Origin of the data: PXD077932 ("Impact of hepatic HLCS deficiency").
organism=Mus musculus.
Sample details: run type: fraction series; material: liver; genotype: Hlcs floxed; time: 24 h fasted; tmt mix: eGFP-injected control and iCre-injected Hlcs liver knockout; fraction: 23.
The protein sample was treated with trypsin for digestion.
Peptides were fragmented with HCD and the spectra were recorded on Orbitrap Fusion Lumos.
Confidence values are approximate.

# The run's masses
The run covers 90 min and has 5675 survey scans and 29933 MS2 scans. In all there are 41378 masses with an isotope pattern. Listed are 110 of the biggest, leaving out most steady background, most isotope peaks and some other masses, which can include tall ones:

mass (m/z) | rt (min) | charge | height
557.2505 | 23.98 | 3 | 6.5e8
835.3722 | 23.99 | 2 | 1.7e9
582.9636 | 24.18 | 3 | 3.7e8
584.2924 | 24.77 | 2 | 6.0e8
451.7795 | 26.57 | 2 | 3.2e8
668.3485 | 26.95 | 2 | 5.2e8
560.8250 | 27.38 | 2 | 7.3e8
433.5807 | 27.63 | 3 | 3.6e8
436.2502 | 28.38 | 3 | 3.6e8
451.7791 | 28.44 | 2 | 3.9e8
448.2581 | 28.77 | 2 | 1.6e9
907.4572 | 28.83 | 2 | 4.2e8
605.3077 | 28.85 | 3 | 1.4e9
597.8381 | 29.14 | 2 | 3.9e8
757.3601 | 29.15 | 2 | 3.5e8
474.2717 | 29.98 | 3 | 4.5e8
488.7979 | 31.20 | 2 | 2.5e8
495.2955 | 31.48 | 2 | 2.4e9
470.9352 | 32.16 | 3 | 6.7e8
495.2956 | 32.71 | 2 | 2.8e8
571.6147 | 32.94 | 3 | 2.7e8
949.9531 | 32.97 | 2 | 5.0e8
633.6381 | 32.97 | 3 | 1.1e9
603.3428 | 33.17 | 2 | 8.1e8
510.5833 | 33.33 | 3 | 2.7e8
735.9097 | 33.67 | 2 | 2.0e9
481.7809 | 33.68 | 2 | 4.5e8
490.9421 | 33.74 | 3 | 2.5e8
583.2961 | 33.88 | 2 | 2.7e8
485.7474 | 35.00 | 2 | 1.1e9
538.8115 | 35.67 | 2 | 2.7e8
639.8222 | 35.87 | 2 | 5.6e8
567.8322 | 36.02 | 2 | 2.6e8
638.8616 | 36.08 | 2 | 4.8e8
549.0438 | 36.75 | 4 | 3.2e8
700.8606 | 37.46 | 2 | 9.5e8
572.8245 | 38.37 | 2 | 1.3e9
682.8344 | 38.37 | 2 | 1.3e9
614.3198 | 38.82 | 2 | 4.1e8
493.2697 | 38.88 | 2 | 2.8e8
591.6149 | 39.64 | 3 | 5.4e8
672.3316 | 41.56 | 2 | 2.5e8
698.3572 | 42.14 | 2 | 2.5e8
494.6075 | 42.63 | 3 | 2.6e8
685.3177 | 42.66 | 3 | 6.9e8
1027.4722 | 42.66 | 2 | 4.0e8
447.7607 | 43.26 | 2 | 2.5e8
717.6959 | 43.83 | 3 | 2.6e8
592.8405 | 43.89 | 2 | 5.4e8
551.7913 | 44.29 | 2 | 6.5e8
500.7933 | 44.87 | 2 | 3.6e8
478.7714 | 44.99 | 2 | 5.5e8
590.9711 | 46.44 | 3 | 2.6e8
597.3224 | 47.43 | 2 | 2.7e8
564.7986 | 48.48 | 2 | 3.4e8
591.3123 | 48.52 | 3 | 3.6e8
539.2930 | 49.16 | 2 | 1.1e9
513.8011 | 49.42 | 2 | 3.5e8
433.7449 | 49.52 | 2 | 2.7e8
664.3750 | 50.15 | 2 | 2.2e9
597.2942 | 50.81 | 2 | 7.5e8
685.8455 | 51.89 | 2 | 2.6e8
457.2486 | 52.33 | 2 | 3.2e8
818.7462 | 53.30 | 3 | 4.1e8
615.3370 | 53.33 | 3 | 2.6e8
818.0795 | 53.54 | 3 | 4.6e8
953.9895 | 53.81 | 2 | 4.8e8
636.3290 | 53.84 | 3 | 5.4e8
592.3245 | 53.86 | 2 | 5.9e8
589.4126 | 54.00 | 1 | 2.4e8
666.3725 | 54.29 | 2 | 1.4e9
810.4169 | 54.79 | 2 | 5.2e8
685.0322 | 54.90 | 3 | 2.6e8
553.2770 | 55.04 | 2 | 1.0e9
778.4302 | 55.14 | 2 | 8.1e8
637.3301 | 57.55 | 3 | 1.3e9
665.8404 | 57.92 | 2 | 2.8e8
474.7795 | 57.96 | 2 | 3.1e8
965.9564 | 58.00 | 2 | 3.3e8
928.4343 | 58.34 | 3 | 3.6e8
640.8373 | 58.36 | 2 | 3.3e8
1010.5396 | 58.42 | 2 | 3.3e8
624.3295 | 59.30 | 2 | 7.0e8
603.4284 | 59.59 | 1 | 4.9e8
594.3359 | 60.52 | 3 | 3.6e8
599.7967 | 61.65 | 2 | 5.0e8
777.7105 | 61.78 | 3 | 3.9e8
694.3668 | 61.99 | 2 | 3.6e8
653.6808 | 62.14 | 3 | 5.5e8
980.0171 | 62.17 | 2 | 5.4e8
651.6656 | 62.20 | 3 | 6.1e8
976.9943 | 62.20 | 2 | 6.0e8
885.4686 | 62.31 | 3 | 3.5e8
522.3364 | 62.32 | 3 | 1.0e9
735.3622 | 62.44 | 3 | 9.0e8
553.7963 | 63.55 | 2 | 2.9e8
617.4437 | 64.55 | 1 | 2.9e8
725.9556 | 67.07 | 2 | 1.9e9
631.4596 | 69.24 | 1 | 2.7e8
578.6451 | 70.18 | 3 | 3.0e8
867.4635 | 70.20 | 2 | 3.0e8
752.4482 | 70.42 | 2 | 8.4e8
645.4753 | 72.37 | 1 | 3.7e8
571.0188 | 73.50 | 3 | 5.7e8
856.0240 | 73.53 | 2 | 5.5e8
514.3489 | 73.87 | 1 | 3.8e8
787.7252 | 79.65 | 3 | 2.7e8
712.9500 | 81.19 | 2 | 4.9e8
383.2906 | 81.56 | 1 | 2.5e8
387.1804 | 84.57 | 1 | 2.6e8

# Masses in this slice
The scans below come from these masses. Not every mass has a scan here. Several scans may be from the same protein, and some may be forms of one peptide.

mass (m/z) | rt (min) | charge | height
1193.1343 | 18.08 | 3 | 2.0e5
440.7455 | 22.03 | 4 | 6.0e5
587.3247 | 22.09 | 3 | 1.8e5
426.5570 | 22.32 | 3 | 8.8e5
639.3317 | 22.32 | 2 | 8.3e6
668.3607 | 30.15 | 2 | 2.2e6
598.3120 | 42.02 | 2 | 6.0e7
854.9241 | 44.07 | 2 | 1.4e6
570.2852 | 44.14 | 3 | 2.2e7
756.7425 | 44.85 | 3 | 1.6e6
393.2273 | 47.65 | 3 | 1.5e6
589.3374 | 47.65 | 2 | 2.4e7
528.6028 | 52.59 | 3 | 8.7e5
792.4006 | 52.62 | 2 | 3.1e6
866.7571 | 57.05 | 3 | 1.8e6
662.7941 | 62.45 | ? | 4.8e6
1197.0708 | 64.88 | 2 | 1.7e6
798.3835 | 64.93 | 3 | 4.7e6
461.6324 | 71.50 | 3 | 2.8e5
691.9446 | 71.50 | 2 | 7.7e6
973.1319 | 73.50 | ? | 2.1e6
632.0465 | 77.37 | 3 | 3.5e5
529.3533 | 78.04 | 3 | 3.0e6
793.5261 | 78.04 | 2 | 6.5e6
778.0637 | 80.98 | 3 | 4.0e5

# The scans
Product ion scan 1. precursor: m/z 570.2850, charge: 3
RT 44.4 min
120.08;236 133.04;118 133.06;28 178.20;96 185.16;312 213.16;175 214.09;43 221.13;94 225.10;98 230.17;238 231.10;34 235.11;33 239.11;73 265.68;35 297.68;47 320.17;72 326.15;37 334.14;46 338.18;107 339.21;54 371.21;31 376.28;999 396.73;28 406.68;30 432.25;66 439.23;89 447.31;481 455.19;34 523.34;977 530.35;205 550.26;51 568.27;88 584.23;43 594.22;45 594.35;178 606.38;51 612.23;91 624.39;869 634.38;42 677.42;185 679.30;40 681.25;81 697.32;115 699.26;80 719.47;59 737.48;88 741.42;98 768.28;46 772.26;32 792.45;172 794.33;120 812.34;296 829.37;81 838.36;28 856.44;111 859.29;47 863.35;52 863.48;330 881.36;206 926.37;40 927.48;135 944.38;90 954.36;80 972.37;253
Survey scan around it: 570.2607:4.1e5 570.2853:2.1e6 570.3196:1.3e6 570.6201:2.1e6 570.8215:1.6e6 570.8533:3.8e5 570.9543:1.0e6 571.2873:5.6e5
Labelled peaks: y1 at 376.28 | y2 at 523.34 | y3 at 624.39 | b7 at 812.34 | b8 at 972.37 | tag ion at 230.17 | immonium F at 120.08 | b7-H2O at 794.33 | immonium C(cam) at 133.04 | b6 at 697.32 | b3 at 338.18 | int. SH at 225.10 | a8 at 944.38 | b4 at 439.23 | b5 at 568.27 | y4 at 737.48 | b8-H2O at 954.36 | int. HT at 239.11 | b3-H2O at 320.17 | y4-H2O at 719.47 | y3-H2O at 606.38 | b5-H2O at 550.26 | b6-H2O at 679.30 | int. SHT at 326.15 | int. SHTE at 455.19 | int. TE at 231.10 | b7++ at 406.68
Match: ISHTEEDC(+57.02)LTFK(+229.16) [0.99]
Source protein: Complement C3 (C3, P01027)

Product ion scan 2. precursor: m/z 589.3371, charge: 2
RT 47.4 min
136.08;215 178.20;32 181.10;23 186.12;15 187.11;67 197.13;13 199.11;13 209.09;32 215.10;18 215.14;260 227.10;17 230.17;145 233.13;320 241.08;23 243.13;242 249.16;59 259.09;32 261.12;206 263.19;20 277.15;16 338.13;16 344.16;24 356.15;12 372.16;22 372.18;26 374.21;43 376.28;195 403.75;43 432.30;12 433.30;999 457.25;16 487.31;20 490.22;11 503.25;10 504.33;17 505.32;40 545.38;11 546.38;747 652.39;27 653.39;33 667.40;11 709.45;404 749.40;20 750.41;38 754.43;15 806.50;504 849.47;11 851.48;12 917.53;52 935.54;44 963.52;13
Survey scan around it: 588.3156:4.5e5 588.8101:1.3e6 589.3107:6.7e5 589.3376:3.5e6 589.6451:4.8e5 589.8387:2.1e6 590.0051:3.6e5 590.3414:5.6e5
Labelled peaks: y2 at 433.30 | y3 at 546.38 | y5 at 806.50 | y4 at 709.45 | int. PY-CO at 233.13 | a2 at 215.14 | b2 at 243.13 | immonium Y at 136.08 | int. PY at 261.12 | y1 at 376.28 | tag ion at 230.17 | int. YL-CO at 249.16 | y6-H2O at 917.53 | y6 at 935.54 | y5++ at 403.75 | int. PYL at 374.21 | int. EP-H2O at 209.09 | int. EE at 259.09 | b3 at 372.18 | int. EE-H2O at 241.08 | int. EP at 227.10 | int. EEP-H2O at 338.13 | int. YL at 277.15 | int. EP-CO at 199.11 | int. EEP at 356.15 | int. EPYL at 503.25
Match: LEEPYLGK(+229.16) [0.99]
Source protein: Complement C3 (C3, P01027)

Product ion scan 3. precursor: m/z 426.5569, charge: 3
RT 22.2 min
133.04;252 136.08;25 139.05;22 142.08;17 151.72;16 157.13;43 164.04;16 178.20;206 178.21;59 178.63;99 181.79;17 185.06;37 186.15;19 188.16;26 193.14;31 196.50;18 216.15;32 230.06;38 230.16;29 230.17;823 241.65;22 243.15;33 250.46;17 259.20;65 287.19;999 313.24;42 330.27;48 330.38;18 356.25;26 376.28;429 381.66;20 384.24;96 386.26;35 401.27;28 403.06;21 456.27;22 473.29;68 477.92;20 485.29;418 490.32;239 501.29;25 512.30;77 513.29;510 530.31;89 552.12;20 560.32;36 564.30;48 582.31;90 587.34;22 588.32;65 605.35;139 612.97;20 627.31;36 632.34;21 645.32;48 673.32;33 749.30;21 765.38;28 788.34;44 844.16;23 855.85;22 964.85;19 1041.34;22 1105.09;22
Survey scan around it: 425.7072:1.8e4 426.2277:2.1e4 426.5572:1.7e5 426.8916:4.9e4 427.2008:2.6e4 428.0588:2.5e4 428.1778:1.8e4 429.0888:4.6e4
Labelled peaks: b1 at 287.19 | tag ion at 230.17 | b3 at 513.29 | y1 at 376.28 | a3 at 485.29 | immonium C(cam) at 133.04 | y2 at 490.32 | y3 at 605.35 | b2 at 384.24 | y2-NH3 at 473.29 | a1 at 259.20 | y3-NH3 at 588.32 | a4 at 645.32 | b5 at 788.34 | b4 at 673.32 | y4 at 765.38 | a2 at 356.25 | y3-H2O at 587.34
Match: (+229.16)-GPEC(+57.02)DNK(+229.16) [0.99]
Source protein: Solute carrier organic anion transporter family member 1A1 (Slco1a1, Q9QXZ6)

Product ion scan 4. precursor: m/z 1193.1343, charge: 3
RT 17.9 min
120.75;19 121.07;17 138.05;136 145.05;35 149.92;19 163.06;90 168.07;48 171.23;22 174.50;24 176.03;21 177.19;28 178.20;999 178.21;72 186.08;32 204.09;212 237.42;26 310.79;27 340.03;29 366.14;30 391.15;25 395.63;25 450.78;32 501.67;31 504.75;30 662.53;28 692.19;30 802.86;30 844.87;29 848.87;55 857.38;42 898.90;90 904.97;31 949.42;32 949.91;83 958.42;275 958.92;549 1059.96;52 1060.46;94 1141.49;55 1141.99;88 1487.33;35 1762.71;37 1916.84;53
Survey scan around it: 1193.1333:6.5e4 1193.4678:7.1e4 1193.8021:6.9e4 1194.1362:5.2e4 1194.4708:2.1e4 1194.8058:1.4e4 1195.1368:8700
Labelled peaks: none made
Match: no peptide assigned

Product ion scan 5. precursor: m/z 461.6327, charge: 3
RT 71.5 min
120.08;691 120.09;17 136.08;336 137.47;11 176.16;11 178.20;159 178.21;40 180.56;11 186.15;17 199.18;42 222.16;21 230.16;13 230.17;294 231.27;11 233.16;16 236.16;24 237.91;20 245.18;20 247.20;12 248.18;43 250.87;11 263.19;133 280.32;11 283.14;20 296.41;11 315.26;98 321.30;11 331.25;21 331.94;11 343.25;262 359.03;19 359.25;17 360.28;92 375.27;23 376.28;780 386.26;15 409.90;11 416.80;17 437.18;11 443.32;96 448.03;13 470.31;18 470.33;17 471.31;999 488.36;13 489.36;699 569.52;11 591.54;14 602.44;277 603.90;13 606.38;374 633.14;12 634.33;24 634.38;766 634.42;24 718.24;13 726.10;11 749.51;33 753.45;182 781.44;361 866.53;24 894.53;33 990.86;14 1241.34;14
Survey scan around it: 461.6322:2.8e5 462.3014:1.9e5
Labelled peaks: b2 at 471.31 | y1 at 376.28 | b3 at 634.38 | y2 at 489.36 | immonium F at 120.08 | a3 at 606.38 | b4 at 781.44 | immonium Y at 136.08 | tag ion at 230.17 | y3 at 602.44 | b1 at 343.25 | a4 at 753.45 | a1 at 315.26 | a2 at 443.32 | y4 at 749.51 | b5 at 894.53 | a5 at 866.53 | y2++ at 245.18 | y1-NH3 at 359.25
Match: (+229.16)-LQYFLIK(+229.16) [0.95]
Source protein: Solute carrier organic anion transporter family member 1A1 (Slco1a1, Q9QXZ6) (or a close relative)

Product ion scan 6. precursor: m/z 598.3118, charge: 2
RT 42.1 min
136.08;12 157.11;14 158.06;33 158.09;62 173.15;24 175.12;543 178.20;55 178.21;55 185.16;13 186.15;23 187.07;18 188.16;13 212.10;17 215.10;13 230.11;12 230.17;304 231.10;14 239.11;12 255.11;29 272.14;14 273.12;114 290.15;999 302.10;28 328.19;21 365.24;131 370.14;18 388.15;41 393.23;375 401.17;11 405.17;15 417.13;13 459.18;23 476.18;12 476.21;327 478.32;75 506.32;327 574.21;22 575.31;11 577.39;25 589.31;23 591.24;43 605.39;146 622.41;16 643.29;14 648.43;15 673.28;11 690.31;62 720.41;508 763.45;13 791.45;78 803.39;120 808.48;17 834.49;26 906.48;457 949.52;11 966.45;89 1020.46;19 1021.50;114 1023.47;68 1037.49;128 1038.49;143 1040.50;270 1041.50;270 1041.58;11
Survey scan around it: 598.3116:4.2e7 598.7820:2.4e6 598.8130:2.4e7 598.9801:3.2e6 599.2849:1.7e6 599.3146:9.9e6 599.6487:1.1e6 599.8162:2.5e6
Labelled peaks: y2 at 290.15 | y1 at 175.12 | b4 at 720.41 | b6 at 906.48 | b1 at 393.23 | y4 at 476.21 | b2 at 506.32 | tag ion at 230.17 | b3 at 605.39 | a1 at 365.24 | y7 at 803.39 | y2-NH3 at 273.12 | b7 at 1021.50 | b5 at 791.45 | a2 at 478.32 | y1-NH3 at 158.09 | y6 at 690.31 | y5 at 591.24 | y3-NH3 at 388.15 | int. DAD at 302.10 | a3 at 577.39 | y4-NH3 at 459.18 | precursor-H2O++ at 589.31 | y5-NH3 at 574.21 | int. IVD at 328.19 | int. DA at 187.07 | y3 at 405.17 | y1-H2O at 157.11 | y2-H2O at 272.14 | int. VD at 215.10 | a5 at 763.45 | int. DADD at 417.13 | immonium Y at 136.08 | int. VDAD at 401.17 | y6-NH3 at 673.28
Match: (+229.16)-YIVDADDR [0.99]
Source protein: Basigin (Bsg, P18572)

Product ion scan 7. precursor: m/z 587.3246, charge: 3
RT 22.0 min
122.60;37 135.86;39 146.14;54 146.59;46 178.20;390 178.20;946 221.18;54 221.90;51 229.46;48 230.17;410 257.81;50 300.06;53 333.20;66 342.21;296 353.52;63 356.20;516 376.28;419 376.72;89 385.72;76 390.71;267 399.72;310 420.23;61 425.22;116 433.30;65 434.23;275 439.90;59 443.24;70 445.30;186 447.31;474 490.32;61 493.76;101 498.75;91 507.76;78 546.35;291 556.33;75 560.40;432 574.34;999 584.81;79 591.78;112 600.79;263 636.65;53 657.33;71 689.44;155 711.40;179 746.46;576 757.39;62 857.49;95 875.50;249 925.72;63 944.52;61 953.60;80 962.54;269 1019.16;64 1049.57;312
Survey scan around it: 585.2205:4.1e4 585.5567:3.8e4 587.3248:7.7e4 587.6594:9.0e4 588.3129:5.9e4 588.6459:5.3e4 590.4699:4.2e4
Labelled peaks: b3 at 574.34 | y5 at 746.46 | b4++ at 356.20 | y2 at 447.31 | y3 at 560.40 | y1 at 376.28 | tag ion at 230.17 | y8 at 1049.57 | b5++ at 399.72 | a3 at 546.35 | b6-H2O++ at 434.23 | y7 at 962.54 | b5-H2O++ at 390.71 | b9++ at 600.79 | y6 at 875.50 | b2 at 445.30 | b4 at 711.40 | y4 at 689.44 | b9-H2O++ at 591.78 | y6-H2O at 857.49 | b7-H2O++ at 498.75 | y9-H2O++ at 584.81 | b7++ at 507.76 | b3-H2O at 556.33 | b10++ at 657.33 | b6++ at 443.24 | y7-H2O at 944.52
Match: (+229.16)-KSEHSSEGELAK(+229.16) [0.75]; alternatively K(+229.16)SEHSSEGELAK(+229.16) [0.25]
Source protein: Basigin (Bsg, P18572)

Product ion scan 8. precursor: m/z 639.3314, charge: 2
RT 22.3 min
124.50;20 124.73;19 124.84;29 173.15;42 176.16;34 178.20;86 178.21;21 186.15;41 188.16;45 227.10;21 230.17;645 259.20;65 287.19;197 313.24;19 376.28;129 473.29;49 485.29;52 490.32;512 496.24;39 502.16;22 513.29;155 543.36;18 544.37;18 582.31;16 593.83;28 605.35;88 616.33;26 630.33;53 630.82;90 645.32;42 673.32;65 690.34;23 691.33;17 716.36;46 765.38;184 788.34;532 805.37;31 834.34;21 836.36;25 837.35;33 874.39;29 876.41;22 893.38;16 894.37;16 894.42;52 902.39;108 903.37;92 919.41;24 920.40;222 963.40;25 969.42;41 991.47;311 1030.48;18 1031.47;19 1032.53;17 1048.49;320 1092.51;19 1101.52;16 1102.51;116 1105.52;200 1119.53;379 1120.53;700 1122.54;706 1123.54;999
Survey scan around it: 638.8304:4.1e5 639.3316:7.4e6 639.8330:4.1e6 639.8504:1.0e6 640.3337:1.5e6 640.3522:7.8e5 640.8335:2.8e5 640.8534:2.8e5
The same neutral mass as scan 3, at another charge and at about the same time. Recurring here: that scan's b1, b3, b4, b5, y1, y2, y3 and y4.
Labelled peaks: tag ion at 230.17 | b5 at 788.34 | y2 at 490.32 | y6 at 991.47 | b1 at 287.19 | y4 at 765.38 | b3 at 513.29 | y1 at 376.28 | b6 at 902.39 | precursor-NH3++ at 630.82 | y3 at 605.35 | b4 at 673.32 | a1 at 259.20 | precursor-H2O++ at 630.33 | a3 at 485.29 | y5 at 894.42 | y2-NH3 at 473.29 | a4 at 645.32 | y6++ at 496.24 | a6 at 874.39 | int. PEC(+57.02)D at 502.16 | y5-H2O at 876.41
Match: (+229.16)-GPEC(+57.02)DNK(+229.16) [0.99]
Source protein: Solute carrier organic anion transporter family member 1A1 (Slco1a1, Q9QXZ6)

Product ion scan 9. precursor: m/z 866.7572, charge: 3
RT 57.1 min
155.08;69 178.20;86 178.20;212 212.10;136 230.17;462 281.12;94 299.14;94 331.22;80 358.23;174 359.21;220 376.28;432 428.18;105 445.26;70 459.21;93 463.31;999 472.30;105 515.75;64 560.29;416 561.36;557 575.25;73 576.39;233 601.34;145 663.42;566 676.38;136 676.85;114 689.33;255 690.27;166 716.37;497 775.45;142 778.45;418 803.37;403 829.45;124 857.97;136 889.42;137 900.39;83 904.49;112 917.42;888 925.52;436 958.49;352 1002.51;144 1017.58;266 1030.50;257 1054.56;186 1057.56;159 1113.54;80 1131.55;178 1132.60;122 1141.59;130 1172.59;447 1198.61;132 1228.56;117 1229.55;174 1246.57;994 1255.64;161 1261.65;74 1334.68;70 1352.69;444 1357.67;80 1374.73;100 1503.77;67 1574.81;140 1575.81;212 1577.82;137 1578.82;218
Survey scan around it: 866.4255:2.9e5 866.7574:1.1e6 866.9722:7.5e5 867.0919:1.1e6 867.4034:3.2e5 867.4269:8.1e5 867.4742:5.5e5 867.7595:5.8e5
Labelled peaks: y2 at 463.31 | b9 at 1246.57 | b6 at 917.42 | y4 at 663.42 | tag ion at 230.17 | y11 at 1352.69 | y6 at 925.52 | y1 at 376.28 | y5 at 778.45 | b3 at 560.29 | b5 at 803.37 | b7 at 1030.50 | b4 at 689.33 | y3 at 576.39 | y7 at 1054.56 | b8 at 1131.55 | b9-NH3 at 1229.55 | b1 at 358.23 | y10 at 1255.64 | a7 at 1002.51 | a6 at 889.42 | int. PGG at 212.10 | y9 at 1198.61 | y8 at 1141.59 | b9-H2O at 1228.56 | y11++ at 676.85 | int. PGGSE at 428.18 | int. PGGS at 299.14 | b6-NH3 at 900.39 | b8-H2O at 1113.54 | int. PGGSEF at 575.25 | y11-H2O at 1334.68 | b2 at 445.26 | int. PG at 155.08
Match: (+229.16)-QSDENNLTDPGGSEFDSISK(+229.16) [0.99]
Source protein: Protein ILRUN (Ilrun, Q3TT38)
Looks chimeric with: (+229.16)-ELEDLEVDGQK(+229.16) (2+), giving b2 at 472.30 | y3 at 561.36 | b3 at 601.34 | y4 at 676.38 | b4 at 716.37 | y5 at 775.45 | b5 at 829.45 | y6 at 904.49 | b6 at 958.49 | y7 at 1017.58 | b7 at 1057.56 | y8 at 1132.60 | b8 at 1172.59 | y9 at 1261.65 | b10 at 1357.67 | y10 at 1374.73

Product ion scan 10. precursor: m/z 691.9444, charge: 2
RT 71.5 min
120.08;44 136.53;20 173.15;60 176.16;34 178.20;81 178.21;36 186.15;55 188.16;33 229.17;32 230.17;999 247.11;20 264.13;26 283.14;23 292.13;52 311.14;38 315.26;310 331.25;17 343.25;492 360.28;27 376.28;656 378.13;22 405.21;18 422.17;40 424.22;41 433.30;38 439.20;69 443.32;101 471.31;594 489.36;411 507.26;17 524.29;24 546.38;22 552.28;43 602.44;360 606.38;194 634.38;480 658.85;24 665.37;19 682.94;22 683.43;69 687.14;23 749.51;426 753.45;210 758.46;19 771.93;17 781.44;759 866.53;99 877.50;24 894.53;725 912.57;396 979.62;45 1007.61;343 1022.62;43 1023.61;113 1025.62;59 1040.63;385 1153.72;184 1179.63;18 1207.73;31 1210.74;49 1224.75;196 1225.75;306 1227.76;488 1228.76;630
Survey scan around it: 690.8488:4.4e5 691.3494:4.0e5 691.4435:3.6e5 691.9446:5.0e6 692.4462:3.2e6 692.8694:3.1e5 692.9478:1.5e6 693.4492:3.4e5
The same neutral mass as scan 5, in a different charge state and at about the same time. The peaks in common include that scan's b2, b3, b4, b5, y1, y2, y3 and y4.
Labelled peaks: tag ion at 230.17 | b4 at 781.44 | b5 at 894.53 | y1 at 376.28 | b2 at 471.31 | b1 at 343.25 | b3 at 634.38 | y4 at 749.51 | y2 at 489.36 | y5 at 912.57 | y6 at 1040.63 | y3 at 602.44 | b6 at 1007.61 | a1 at 315.26 | a4 at 753.45 | a3 at 606.38 | y6-NH3 at 1023.61 | a2 at 443.32 | a5 at 866.53 | int. QYF at 439.20 | precursor-NH3++ at 683.43 | int. QY at 292.13 | a6 at 979.62 | immonium F at 120.08 | int. QYFL at 552.28 | int. YFL at 424.22 | int. YF at 311.14 | int. QY-CO at 264.13 | b5-NH3 at 877.50 | int. YF-CO at 283.14 | precursor-H2O++ at 682.94
Match: (+229.16)-LQYFLIK(+229.16) [0.95]
Source protein: Solute carrier organic anion transporter family member 1A1 (Slco1a1, Q9QXZ6) (or a close relative)

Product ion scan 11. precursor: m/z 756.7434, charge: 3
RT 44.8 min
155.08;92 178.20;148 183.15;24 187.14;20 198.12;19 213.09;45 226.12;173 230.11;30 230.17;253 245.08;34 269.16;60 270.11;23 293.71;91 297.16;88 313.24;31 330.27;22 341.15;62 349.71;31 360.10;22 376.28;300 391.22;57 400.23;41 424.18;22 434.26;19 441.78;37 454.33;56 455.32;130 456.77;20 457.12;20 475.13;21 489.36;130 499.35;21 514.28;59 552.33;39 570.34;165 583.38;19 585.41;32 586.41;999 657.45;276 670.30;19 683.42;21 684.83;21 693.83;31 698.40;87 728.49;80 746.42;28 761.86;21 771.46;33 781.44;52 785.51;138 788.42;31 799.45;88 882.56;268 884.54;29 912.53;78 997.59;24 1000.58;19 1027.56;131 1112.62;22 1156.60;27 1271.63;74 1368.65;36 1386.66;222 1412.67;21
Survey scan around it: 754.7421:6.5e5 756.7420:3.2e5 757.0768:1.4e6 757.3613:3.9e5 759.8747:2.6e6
Labelled peaks: y3 at 586.41 | y1 at 376.28 | y4 at 657.45 | y7 at 882.56 | tag ion at 230.17 | b10 at 1386.66 | int. PGA at 226.12 | b3 at 570.34 | y6 at 785.51 | b7 at 1027.56 | b2 at 455.32 | y2 at 489.36 | int. PG at 155.08 | y3++ at 293.71 | b5 at 799.45 | int. PGAA at 297.16 | b4 at 698.40 | y5 at 728.49 | b6 at 912.53 | b9 at 1271.63 | int. PDQ at 341.15 | b7++ at 514.28 | b5-H2O++ at 391.22 | b5-H2O at 781.44 | int. PD at 213.09 | b5++ at 400.23 | b3-H2O at 552.33 | y7++ at 441.78 | b10-H2O at 1368.65 | int. DE at 245.08 | a5 at 771.46 | b10++ at 693.83 | b4++ at 349.71 | int. QT at 230.11 | a6 at 884.54 | b8 at 1156.60 | y8 at 997.59 | int. DPG at 270.11 | int. DED at 360.10 | a1 at 330.27 | y9 at 1112.62 | b10-H2O++ at 684.83 | b12-H2O++ at 761.86 | int. DEDD at 475.13 | b6++ at 456.77 | int. PDQTLD at 670.30
Match: K(+229.16)PDQTLDEDDPGAAPLK(+229.16) [0.95]
Source protein: Basigin (Bsg, P18572)

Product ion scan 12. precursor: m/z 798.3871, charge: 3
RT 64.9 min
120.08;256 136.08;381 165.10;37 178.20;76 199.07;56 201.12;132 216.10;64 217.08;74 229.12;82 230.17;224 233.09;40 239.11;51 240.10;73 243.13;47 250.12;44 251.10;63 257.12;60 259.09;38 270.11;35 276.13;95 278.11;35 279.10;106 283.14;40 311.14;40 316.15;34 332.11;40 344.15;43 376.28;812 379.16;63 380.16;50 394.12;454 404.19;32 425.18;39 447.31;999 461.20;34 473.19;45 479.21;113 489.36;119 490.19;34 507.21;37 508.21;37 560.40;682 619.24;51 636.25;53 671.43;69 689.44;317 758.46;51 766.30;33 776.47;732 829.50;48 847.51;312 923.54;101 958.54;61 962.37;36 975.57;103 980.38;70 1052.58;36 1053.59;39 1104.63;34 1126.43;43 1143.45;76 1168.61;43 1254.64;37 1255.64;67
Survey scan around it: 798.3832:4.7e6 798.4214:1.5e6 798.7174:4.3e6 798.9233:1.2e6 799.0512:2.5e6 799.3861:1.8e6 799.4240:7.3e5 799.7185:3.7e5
Labelled peaks: y2 at 447.31 | y1 at 376.28 | y5 at 776.47 | y3 at 560.40 | b3 at 394.12 | immonium Y at 136.08 | y4 at 689.44 | y6 at 847.51 | immonium F at 120.08 | tag ion at 230.17 | int. DI-CO at 201.12 | a4 at 479.21 | b2 at 279.10 | y7 at 975.57 | int. FQ at 276.13 | int. DI at 229.12 | b9 at 1143.45 | int. SE at 217.08 | b8 at 980.38 | y4-H2O at 671.43 | int. TN at 216.10 | a2 at 251.10 | int. TNY at 379.16 | y7-NH3 at 958.54 | int. QQ at 257.12 | int. SE-H2O at 199.07 | b5 at 636.25 | y5-H2O at 758.46 | y6-H2O at 829.50 | int. IE at 243.13 | int. DDIE at 473.19 | int. NY-CO at 250.12 | int. DDI at 344.15 | int. YF at 311.14 | int. YF-CO at 283.14 | int. NYF at 425.18 | int. EE at 259.09 | int. ETNY at 508.21 | b4 at 507.21 | b8-H2O at 962.37 | int. NY at 278.11 | int. FQQ at 404.19
Match: YDDIEETNYFQQASELAK(+229.16) [0.99]
Source protein: NADH-ubiquinone oxidoreductase 75 kDa subunit, mitochondrial (Ndufs1, Q91VD9)

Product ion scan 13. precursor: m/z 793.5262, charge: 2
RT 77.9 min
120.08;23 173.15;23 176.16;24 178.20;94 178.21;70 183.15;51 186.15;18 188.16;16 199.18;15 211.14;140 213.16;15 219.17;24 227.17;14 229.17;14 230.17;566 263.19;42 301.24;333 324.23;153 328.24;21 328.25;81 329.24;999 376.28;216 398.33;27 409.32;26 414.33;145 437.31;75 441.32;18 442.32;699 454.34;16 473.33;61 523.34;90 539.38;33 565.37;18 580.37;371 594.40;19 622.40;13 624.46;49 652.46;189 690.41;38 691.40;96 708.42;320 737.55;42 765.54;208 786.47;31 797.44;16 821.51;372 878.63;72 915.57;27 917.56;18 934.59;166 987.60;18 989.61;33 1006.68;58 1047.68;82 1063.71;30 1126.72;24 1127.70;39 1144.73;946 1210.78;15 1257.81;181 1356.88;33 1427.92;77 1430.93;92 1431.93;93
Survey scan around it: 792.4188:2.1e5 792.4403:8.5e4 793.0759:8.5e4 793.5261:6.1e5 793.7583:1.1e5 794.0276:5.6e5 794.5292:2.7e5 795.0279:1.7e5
Labelled peaks: b1 at 329.24 | y8 at 1144.73 | b2 at 442.32 | tag ion at 230.17 | y5 at 821.51 | y3 at 580.37 | a1 at 301.24 | y4 at 708.42 | y1 at 376.28 | b5 at 765.54 | b4 at 652.46 | y9 at 1257.81 | y6 at 934.59 | int. IPL at 324.23 | a2 at 414.33 | int. IP at 211.14 | y4-NH3 at 691.40 | y2 at 523.34 | y7 at 1047.68 | int. IPLI at 437.31 | b6 at 878.63 | b7 at 1006.68 | int. IP-CO at 183.15 | a4 at 624.46 | a5 at 737.55 | y8-NH3 at 1127.70 | y4-H2O at 690.41 | b3 at 539.38 | b8 at 1063.71 | immonium F at 120.08 | y6-NH3 at 917.56 | int. PLIIQ at 565.37 | b9 at 1210.78 | int. LI-CO at 199.18 | int. LI at 227.17 | int. PLIIQG at 622.40
Match: (+229.16)-VIPLIIQGFK(+229.16) [0.99]
Source protein: Selenide, water dikinase 1 (Sephs1, Q8BH69)

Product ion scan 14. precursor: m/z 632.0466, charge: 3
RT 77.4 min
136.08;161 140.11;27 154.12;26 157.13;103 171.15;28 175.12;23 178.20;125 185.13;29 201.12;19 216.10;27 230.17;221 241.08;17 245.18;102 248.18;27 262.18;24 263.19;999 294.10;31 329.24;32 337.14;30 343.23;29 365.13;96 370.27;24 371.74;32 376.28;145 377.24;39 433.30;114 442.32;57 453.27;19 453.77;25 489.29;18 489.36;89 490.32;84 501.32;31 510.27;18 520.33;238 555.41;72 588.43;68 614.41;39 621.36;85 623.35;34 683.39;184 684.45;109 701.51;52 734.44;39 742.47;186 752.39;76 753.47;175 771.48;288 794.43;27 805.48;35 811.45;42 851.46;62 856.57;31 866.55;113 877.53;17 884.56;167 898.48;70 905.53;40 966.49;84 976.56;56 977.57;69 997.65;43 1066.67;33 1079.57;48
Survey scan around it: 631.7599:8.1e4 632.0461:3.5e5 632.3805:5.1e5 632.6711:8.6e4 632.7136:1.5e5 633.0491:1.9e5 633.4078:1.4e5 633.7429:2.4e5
Labelled peaks: tag ion at 230.17 | b6 at 742.47 | immonium Y at 136.08 | y1 at 376.28 | y3 at 621.36 | y2 at 490.32 | b8 at 976.56 | b7 at 905.53 | y4 at 734.44 | b4 at 614.41 | y5 at 805.48 | b3 at 501.32 | a7 at 877.53
Match: (+229.16)-TVAIAGYALALMNK(+229.16) [0.99]
Source protein: Complement C3 (C3, P01027)

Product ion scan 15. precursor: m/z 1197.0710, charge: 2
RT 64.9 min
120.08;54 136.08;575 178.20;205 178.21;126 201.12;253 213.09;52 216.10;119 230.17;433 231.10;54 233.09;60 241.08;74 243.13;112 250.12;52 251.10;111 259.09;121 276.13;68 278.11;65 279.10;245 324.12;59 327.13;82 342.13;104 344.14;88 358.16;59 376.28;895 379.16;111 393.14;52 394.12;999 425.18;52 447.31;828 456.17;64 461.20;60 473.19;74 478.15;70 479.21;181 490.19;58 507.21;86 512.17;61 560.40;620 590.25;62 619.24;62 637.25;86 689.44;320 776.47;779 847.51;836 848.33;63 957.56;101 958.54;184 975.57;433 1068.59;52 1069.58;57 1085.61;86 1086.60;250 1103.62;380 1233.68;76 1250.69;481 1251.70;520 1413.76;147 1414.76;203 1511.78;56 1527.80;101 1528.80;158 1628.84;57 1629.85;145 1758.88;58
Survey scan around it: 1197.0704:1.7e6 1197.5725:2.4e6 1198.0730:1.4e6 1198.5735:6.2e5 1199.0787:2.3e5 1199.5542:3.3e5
Same neutral mass as scan 12, at another charge and at about the same time. Recurring here: scan 12's b4, y1, y2, y3, y4, y5, y6 and y7.
Labelled peaks: b3 at 394.12 | y1 at 376.28 | y6 at 847.51 | y2 at 447.31 | y5 at 776.47 | y3 at 560.40 | immonium Y at 136.08 | y9 13C at 1251.70 | y9 at 1250.69 | y7 at 975.57 | tag ion at 230.17 | y8 at 1103.62 | y4 at 689.44 | y8-NH3 at 1086.60 | b2 at 279.10 | y10 13C at 1414.76 | y7-NH3 at 958.54 | a4 at 479.21 | y11 13C at 1528.80 | y10 at 1413.76 | int. EE at 259.09 | int. TN at 216.10 | int. IE at 243.13 | a2 at 251.10 | int. TNY at 379.16 | y7-H2O at 957.56 | y11 at 1527.80 | int. DDI at 344.14 | b4 at 507.21 | y8-H2O at 1085.61 | y9-NH3 at 1233.68 | int. EE-H2O at 241.08 | int. DDIE at 473.19 | int. FQ at 276.13 | int. NY at 278.11 | b7-H2O at 848.33 | int. DIE at 358.16 | y12 at 1628.84 | immonium F at 120.08 | int. ET at 231.10 | int. ET-H2O at 213.09 | int. NYF at 425.18 | int. NY-CO at 250.12
Match: YDDIEETNYFQQASELAK(+229.16) [0.99]
Source protein: NADH-ubiquinone oxidoreductase 75 kDa subunit, mitochondrial (Ndufs1, Q91VD9)

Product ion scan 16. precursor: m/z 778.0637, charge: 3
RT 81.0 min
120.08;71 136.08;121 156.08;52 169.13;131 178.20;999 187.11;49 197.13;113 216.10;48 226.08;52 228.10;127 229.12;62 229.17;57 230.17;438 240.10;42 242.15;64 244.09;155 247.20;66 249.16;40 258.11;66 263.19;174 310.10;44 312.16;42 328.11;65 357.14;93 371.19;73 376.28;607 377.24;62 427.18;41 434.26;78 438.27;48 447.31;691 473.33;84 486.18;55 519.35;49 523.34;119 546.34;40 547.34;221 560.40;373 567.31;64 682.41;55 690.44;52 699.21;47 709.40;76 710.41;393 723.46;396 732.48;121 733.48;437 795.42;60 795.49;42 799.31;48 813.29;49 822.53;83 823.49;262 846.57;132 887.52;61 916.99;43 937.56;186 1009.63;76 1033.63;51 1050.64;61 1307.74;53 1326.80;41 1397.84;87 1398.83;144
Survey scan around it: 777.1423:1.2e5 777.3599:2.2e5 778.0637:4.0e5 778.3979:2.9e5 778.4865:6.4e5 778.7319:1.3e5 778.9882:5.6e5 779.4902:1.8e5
Labelled peaks: y2 at 447.31 | y1 at 376.28 | tag ion at 230.17 | y4 at 723.46 | y3 at 560.40 | y6 at 937.56 | b2 at 228.10 | immonium Y at 136.08 | b3 at 357.14 | y5 at 822.53 | int. IQE at 371.19 | int. DDP at 328.11 | int. PVIQE at 567.31 | y7 at 1050.64 | b4 at 486.18 | y9 at 1307.74 | b7 at 813.29 | int. PVIQ at 438.27 | b6-NH3 at 699.21 | int. DPV at 312.16 | int. DDPV at 427.18
Match: (+42.01)-ANEEDDPVIQEIDVYLAK(+229.16) [0.99]
Source protein: DNA-directed RNA polymerase III subunit RPC5 (Polr3e, Q9CZT4)

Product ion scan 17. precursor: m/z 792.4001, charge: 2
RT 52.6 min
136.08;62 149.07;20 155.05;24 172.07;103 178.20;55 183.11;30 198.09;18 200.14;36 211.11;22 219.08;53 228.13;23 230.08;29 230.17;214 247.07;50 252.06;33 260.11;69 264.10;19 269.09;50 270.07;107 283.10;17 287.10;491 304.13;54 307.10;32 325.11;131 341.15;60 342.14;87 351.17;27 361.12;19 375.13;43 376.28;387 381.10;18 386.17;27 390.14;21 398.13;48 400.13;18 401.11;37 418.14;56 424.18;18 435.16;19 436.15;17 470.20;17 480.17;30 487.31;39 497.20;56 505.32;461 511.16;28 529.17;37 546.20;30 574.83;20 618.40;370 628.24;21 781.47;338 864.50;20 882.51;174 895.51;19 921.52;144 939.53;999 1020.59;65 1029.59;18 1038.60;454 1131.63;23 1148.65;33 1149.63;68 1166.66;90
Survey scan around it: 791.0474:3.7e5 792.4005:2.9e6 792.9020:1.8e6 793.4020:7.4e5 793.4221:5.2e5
Labelled peaks: y6 at 939.53 | b3 at 287.10 | y2 at 505.32 | y7 at 1038.60 | y1 at 376.28 | y3 at 618.40 | y4 at 781.47 | tag ion at 230.17 | y5 at 882.51 | y6-H2O at 921.52 | b3-NH3 at 270.07 | b2 at 172.07 | y8 at 1166.66 | int. MQ at 260.11 | y8-NH3 at 1149.63 | y7-H2O at 1020.59 | immonium Y at 136.08 | b4 at 418.14 | int. DM-CO at 219.08 | int. DM at 247.07 | b3-H2O at 269.09 | int. DMQ at 375.13 | y2-H2O at 487.31 | b4-NH3 at 401.11 | b5-NH3 at 529.17 | int. QV-CO at 200.14 | y8-H2O at 1148.65 | b5 at 546.20 | int. ND at 230.08 | b2-NH3 at 155.05 | int. QV at 228.13 | a4 at 390.14 | b6-NH3 at 628.24 | y5-H2O at 864.50 | y8-H2O++ at 574.83 | int. NDM at 361.12 | b4-H2O at 400.13
Match: GNDMQVGTYIEK(+229.16) [0.99]
Source protein: NADH-ubiquinone oxidoreductase 75 kDa subunit, mitochondrial (Ndufs1, Q91VD9)

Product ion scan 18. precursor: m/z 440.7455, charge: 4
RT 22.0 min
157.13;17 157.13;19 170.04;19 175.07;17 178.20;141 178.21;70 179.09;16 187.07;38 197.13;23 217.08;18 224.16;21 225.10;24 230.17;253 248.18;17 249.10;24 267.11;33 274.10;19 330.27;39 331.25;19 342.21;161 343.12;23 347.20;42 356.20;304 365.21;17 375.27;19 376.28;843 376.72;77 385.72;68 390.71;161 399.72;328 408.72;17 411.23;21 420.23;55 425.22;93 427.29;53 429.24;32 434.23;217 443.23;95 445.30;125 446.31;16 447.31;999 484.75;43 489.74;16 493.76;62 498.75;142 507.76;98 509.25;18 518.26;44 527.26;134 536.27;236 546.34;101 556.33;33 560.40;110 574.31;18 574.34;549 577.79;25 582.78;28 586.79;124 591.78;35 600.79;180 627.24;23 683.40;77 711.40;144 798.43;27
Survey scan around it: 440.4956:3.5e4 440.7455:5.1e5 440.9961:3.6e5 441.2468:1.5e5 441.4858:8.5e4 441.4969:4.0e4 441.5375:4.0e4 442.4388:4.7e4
Labelled peaks: y2 at 447.31 | y1 at 376.28 | b3 at 574.34 | b5++ at 399.72 | b4++ at 356.20 | tag ion at 230.17 | b8++ at 536.27 | b6-H2O++ at 434.23 | b9++ at 600.79 | b5-H2O++ at 390.71 | b4 at 711.40 | b7-H2O++ at 498.75 | b8-H2O++ at 527.26 | b2 at 445.30 | y3 at 560.40 | a3 at 546.34 | b7++ at 507.76 | b6++ at 443.23 | a4 at 683.40 | b2-H2O at 427.29 | b4-H2O++ at 347.20 | a1 at 330.27 | int. EG at 187.07 | b9-H2O++ at 591.78 | b3-H2O at 556.33 | int. EH at 267.11 | b5 at 798.43 | int. EH-H2O at 249.10 | int. HS at 225.10 | y2++ at 224.16 | int. SEG at 274.10 | int. SE at 217.08 | int. SS at 175.07
Match: K(+229.16)SEHSSEGELAK(+229.16) [0.95]
Source protein: Basigin (Bsg, P18572)

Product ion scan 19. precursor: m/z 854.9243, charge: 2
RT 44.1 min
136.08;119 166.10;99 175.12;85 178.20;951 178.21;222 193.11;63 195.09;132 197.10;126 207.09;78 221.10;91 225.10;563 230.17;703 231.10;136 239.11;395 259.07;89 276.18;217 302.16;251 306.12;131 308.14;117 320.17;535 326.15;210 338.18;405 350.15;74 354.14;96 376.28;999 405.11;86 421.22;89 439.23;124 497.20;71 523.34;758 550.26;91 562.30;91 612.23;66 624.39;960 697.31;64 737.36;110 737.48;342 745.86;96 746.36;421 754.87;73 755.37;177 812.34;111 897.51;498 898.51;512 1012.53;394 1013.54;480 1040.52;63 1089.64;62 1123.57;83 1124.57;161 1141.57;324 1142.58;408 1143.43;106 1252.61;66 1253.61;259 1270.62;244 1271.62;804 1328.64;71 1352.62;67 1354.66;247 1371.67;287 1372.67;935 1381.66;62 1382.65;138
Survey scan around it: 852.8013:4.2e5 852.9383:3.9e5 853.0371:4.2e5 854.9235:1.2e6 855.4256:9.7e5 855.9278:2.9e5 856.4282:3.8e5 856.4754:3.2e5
The same neutral mass as scan 1, at another charge and at about the same time. Shared peaks include scan 1's b3, b4, b6, b7, y1, y2, y3 and y4.
Labelled peaks: y1 at 376.28 | y3 at 624.39 | y2 at 523.34 | tag ion at 230.17 | int. SH at 225.10 | b3-H2O at 320.17 | y5 13C at 898.51 | y5 at 897.51 | y6 13C at 1013.54 | y7 13C at 1142.58 | b3 at 338.18 | int. HT at 239.11 | y6 at 1012.53 | y4 at 737.48 | y7 at 1141.57 | y9 at 1371.67 | y8 at 1270.62 | int. SHT at 326.15 | int. TE at 231.10 | int. SH-CO at 197.10 | b4 at 439.23 | int. SHT-H2O at 308.14 | b7 at 812.34 | y10-H2O++ at 745.86 | int. HT-H2O at 221.10 | b5-H2O at 550.26 | b4-H2O at 421.22 | int. EDC(+57.02) at 405.11 | y7-H2O at 1123.57 | int. SH-H2O at 207.09 | y10++ at 754.87 | int. HTEE at 497.20 | y8-H2O at 1252.61 | b6 at 697.31
Match: ISHTEEDC(+57.02)LTFK(+229.16) [0.99]
Source protein: Complement C3 (C3, P01027)

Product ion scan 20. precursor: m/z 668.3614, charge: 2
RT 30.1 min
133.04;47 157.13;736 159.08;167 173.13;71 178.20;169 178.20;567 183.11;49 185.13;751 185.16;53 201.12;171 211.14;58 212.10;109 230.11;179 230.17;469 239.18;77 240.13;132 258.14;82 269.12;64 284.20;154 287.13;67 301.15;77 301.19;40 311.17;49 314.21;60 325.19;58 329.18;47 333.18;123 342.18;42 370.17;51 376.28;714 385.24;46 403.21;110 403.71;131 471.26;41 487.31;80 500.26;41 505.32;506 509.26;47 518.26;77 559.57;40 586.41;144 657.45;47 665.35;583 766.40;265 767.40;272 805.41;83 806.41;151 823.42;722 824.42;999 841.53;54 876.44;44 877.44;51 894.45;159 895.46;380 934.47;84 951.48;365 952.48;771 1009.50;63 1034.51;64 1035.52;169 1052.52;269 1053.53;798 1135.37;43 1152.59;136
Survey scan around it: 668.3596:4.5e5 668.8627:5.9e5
Labelled peaks: b2 at 185.13 | a2 at 157.13 | y5 at 823.42 | y1 at 376.28 | y3 at 665.35 | y2 at 505.32 | tag ion at 230.17 | y7 at 951.48 | y8 at 1052.52 | y4 at 766.40 | int. TGA at 230.11 | int. VT at 201.12 | int. TG at 159.08 | y6 at 894.45 | b3 at 284.20 | int. VTG-H2O at 240.13 | y5-H2O++ at 403.21 | int. TGA-H2O at 212.10 | y5-H2O at 805.41 | int. VTG at 258.14 | y2-H2O at 487.31 | int. VT-CO at 173.13 | int. TGAG at 287.13 | y8-H2O at 1034.51 | int. LVT at 314.21 | int. VT-H2O at 183.11 | int. VTGA at 329.18 | immonium C(cam) at 133.04 | b4 at 385.24 | y6-H2O at 876.44
Match: ALVTGAGTC(+57.02)EK(+229.16) [0.99]
Source protein: Insulin-like growth factor-binding protein 2 (Igfbp2, P47877)

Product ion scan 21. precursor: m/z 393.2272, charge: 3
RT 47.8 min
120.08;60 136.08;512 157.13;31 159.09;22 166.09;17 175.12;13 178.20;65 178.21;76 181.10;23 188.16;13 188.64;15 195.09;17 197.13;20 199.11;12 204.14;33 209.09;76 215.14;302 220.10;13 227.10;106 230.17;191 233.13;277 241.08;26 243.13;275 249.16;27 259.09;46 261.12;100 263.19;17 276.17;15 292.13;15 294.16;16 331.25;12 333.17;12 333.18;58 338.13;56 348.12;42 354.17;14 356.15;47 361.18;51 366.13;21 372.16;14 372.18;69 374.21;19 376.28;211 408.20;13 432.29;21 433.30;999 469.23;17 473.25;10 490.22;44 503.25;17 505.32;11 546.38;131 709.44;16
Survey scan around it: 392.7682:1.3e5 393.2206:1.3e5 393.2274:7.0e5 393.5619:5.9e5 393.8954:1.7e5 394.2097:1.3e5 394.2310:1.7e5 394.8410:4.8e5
The same neutral mass as scan 2, at another charge and at about the same time. Recurring here: scan 2's b2, b3, y1, y2, y3 and y4.
Labelled peaks: y2 at 433.30 | immonium Y at 136.08 | a2 at 215.14 | int. PY-CO at 233.13 | b2 at 243.13 | y1 at 376.28 | tag ion at 230.17 | y3 at 546.38 | int. EP at 227.10 | int. PY at 261.12 | int. EP-H2O at 209.09 | b3 at 372.18 | int. EEP-H2O at 338.13 | int. EEP at 356.15 | int. EE at 259.09 | int. EE-H2O at 241.08 | int. PYL at 374.21 | b4 at 469.23 | int. EPYL at 503.25 | y4 at 709.44 | y1++ at 188.64 | b3-H2O at 354.17 | int. EP-CO at 199.11
Match: LEEPYLGK(+229.16) [0.99]
Source protein: Complement C3 (C3, P01027)

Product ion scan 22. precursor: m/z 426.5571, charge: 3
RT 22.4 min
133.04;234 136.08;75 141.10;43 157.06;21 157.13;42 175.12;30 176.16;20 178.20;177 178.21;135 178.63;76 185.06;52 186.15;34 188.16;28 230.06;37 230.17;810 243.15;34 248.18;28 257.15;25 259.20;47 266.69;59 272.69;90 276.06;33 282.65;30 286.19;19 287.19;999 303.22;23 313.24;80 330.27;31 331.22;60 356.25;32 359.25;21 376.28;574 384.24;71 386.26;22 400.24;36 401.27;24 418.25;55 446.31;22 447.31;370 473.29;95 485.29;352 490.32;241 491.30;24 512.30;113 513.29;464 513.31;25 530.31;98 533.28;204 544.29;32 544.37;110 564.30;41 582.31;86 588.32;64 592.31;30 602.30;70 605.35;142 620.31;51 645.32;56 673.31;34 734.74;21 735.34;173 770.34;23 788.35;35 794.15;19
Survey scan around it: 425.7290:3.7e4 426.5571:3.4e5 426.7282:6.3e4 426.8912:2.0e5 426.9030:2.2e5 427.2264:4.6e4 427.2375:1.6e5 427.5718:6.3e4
Same precursor as scan 3 and at about the same time. Shared peaks include scan 3's b1, b2, b3, b4, b5, y1, y2 and y3.
Labelled peaks: b1 at 287.19 | tag ion at 230.17 | y1 at 376.28 | b3 at 513.29 | a3 at 485.29 | y2 at 490.32 | immonium C(cam) at 133.04 | y3 at 605.35 | y2-NH3 at 473.29 | b2 at 384.24 | y3-NH3 at 588.32 | a4 at 645.32 | a1 at 259.20 | b5 at 788.35 | b4 at 673.31 | int. C(+57.02)D at 276.06 | a2 at 356.25 | b5-H2O at 770.34 | y1-NH3 at 359.25
Match: (+229.16)-GPEC(+57.02)DNK(+229.16) [0.99]
Source protein: Solute carrier organic anion transporter family member 1A1 (Slco1a1, Q9QXZ6)

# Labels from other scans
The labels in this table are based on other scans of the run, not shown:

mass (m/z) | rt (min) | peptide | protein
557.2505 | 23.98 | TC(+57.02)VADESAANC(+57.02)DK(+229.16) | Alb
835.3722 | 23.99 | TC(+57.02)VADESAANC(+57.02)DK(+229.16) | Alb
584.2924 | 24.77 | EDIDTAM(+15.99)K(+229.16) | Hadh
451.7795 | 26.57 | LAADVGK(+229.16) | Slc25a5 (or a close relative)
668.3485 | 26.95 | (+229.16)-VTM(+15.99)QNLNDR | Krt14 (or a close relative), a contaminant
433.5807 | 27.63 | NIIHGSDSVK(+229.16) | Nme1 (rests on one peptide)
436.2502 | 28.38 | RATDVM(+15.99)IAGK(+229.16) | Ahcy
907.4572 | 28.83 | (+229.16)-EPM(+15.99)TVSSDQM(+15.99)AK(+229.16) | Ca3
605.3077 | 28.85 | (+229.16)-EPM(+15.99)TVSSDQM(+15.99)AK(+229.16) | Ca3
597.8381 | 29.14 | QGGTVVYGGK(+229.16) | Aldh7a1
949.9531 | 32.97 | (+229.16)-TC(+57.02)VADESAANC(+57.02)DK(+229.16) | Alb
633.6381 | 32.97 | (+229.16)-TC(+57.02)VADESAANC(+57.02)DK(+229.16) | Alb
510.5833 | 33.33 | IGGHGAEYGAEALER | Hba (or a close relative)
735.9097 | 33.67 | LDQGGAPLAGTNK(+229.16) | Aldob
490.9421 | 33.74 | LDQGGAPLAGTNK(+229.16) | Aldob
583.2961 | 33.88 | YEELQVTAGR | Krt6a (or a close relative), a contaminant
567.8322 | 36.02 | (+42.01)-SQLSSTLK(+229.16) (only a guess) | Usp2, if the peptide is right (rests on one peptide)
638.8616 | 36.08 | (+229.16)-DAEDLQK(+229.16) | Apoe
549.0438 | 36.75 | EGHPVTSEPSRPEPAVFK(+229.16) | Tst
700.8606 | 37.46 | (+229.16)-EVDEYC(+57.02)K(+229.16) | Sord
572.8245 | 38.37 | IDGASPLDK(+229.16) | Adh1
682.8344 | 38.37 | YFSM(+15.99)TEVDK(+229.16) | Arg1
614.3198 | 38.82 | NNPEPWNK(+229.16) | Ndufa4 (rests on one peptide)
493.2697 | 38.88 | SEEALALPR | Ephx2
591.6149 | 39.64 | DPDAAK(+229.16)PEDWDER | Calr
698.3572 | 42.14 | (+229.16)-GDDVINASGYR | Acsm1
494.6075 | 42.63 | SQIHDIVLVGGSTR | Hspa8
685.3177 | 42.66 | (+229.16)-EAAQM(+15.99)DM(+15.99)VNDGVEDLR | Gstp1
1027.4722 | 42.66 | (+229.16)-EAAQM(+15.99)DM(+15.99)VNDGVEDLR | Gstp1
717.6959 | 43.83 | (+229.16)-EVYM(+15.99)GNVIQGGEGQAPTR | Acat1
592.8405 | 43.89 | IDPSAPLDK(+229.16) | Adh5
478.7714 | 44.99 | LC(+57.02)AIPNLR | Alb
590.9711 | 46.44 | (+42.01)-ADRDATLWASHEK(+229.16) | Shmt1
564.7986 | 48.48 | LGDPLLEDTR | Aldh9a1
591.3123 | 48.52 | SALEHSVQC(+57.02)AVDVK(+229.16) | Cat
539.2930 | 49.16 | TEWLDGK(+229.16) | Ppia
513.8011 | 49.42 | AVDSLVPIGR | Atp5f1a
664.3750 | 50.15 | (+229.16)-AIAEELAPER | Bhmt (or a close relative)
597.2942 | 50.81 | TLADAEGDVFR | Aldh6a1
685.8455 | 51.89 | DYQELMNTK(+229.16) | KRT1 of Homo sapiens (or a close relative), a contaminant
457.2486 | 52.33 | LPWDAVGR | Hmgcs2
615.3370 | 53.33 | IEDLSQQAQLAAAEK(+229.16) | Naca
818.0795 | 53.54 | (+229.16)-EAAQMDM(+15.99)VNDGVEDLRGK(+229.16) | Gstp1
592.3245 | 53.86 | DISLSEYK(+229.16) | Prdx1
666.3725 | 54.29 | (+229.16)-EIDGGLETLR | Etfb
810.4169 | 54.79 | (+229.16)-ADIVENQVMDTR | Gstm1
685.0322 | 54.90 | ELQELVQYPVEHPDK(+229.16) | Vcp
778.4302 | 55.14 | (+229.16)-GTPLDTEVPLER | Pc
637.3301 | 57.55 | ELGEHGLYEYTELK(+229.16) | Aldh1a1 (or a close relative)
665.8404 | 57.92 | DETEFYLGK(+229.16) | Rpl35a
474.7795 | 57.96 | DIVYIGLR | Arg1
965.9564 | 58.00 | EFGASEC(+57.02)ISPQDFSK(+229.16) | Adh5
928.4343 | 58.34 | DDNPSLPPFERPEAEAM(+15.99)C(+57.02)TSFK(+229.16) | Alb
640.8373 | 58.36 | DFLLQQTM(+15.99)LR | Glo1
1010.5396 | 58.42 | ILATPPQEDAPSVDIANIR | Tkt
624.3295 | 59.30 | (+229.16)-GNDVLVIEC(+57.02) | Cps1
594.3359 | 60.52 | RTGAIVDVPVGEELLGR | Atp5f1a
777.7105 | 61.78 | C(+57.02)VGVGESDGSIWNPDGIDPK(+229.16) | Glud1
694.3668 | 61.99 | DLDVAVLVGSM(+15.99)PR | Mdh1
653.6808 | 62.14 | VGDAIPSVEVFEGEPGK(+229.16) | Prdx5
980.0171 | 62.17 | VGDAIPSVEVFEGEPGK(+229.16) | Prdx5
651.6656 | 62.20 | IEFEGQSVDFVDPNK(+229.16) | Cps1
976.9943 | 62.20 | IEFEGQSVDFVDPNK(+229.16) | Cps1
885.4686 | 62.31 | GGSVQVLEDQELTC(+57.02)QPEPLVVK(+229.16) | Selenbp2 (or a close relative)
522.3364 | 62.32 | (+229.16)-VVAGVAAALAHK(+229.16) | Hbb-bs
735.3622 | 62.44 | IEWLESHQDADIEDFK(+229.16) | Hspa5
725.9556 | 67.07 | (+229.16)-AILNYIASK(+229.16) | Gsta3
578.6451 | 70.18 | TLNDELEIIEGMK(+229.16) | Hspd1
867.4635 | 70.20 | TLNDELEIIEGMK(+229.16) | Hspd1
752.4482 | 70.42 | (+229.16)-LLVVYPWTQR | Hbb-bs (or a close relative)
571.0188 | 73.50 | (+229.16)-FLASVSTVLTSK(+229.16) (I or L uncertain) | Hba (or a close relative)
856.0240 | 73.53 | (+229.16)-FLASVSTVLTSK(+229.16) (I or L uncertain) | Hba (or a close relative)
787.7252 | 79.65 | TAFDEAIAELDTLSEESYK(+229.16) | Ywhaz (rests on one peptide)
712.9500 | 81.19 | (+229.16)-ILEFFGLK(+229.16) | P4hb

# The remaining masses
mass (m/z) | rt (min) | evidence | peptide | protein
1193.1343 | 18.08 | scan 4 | unlabelled | -
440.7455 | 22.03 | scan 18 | K(+229.16)SEHSSEGELAK(+229.16) | Bsg
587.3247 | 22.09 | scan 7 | (+229.16)-KSEHSSEGELAK(+229.16) (site uncertain) | Bsg
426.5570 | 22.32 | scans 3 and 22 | (+229.16)-GPEC(+57.02)DNK(+229.16) | Slco1a1
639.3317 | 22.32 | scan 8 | (+229.16)-GPEC(+57.02)DNK(+229.16) | Slco1a1
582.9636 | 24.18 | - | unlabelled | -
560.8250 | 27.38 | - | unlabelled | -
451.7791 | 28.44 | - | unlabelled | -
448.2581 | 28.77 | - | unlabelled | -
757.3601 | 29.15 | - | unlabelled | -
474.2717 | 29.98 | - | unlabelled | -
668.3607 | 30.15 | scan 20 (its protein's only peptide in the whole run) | ALVTGAGTC(+57.02)EK(+229.16) | Igfbp2 (rests on one peptide)
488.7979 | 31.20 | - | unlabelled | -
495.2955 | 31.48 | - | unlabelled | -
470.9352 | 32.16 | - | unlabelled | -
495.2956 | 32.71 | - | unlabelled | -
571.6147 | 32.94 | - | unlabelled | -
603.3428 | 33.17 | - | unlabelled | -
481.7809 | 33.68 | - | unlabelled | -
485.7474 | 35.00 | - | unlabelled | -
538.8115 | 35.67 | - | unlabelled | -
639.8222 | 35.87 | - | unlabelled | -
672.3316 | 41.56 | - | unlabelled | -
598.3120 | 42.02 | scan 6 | (+229.16)-YIVDADDR | Bsg
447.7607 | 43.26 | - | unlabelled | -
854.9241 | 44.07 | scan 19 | ISHTEEDC(+57.02)LTFK(+229.16) | C3
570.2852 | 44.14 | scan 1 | ISHTEEDC(+57.02)LTFK(+229.16) | C3
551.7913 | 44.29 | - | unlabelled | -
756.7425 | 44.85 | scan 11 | K(+229.16)PDQTLDEDDPGAAPLK(+229.16) | Bsg
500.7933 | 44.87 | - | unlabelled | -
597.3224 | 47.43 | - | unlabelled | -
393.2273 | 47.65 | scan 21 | LEEPYLGK(+229.16) | C3
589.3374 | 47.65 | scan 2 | LEEPYLGK(+229.16) | C3
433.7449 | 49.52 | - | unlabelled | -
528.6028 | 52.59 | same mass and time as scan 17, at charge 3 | GNDMQVGTYIEK(+229.16) | Ndufs1
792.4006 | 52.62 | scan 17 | GNDMQVGTYIEK(+229.16) | Ndufs1
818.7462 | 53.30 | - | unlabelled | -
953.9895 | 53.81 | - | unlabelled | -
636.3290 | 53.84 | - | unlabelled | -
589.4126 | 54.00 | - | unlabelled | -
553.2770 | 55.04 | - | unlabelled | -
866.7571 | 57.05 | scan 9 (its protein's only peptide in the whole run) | (+229.16)-QSDENNLTDPGGSEFDSISK(+229.16) | Ilrun (rests on one peptide)
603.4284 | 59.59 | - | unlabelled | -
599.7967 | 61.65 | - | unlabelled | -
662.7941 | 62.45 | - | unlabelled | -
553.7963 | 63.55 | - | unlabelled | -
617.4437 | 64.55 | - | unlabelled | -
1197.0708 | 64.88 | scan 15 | YDDIEETNYFQQASELAK(+229.16) | Ndufs1
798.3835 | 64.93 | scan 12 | YDDIEETNYFQQASELAK(+229.16) | Ndufs1
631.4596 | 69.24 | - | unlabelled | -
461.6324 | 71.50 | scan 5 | (+229.16)-LQYFLIK(+229.16) | Slco1a1 (or a close relative)
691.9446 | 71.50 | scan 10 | (+229.16)-LQYFLIK(+229.16) | Slco1a1 (or a close relative)
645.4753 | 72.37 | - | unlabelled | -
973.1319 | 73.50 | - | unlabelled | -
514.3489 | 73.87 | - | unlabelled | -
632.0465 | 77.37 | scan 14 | (+229.16)-TVAIAGYALALMNK(+229.16) | C3
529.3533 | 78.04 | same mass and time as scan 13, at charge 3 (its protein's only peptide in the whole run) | (+229.16)-VIPLIIQGFK(+229.16) | Sephs1 (rests on one peptide)
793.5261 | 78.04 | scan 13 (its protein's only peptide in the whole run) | (+229.16)-VIPLIIQGFK(+229.16) | Sephs1 (rests on one peptide)
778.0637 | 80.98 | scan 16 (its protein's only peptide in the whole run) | (+42.01)-ANEEDDPVIQEIDVYLAK(+229.16) | Polr3e (rests on one peptide)
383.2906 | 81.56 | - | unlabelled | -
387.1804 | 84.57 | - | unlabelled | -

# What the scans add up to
- Scans 1, 2, 14, 19 and 21: 3 peptides of Complement C3 (C3, P01027). These scans cover residues 1188-1209 and 1451-1462 of its 1663 residues.
- Scans 3, 5, 8, 10 and 22: 2 peptides of Solute carrier organic anion transporter family member 1A1 (Slco1a1, Q9QXZ6). These scans cover residues 503-516 of its 670 residues. 1 of the peptides could also come from a close relative.
- Scans 6, 7, 11 and 18: 3 peptides of Basigin (Bsg, P18572). These scans cover residues 190-197, 228-239 and 354-370 of its 389 residues.
- Scans 12, 15 and 17: 2 peptides of NADH-ubiquinone oxidoreductase 75 kDa subunit, mitochondrial (Ndufs1, Q91VD9). These scans cover residues 201-212 and 656-673 of its 727 residues.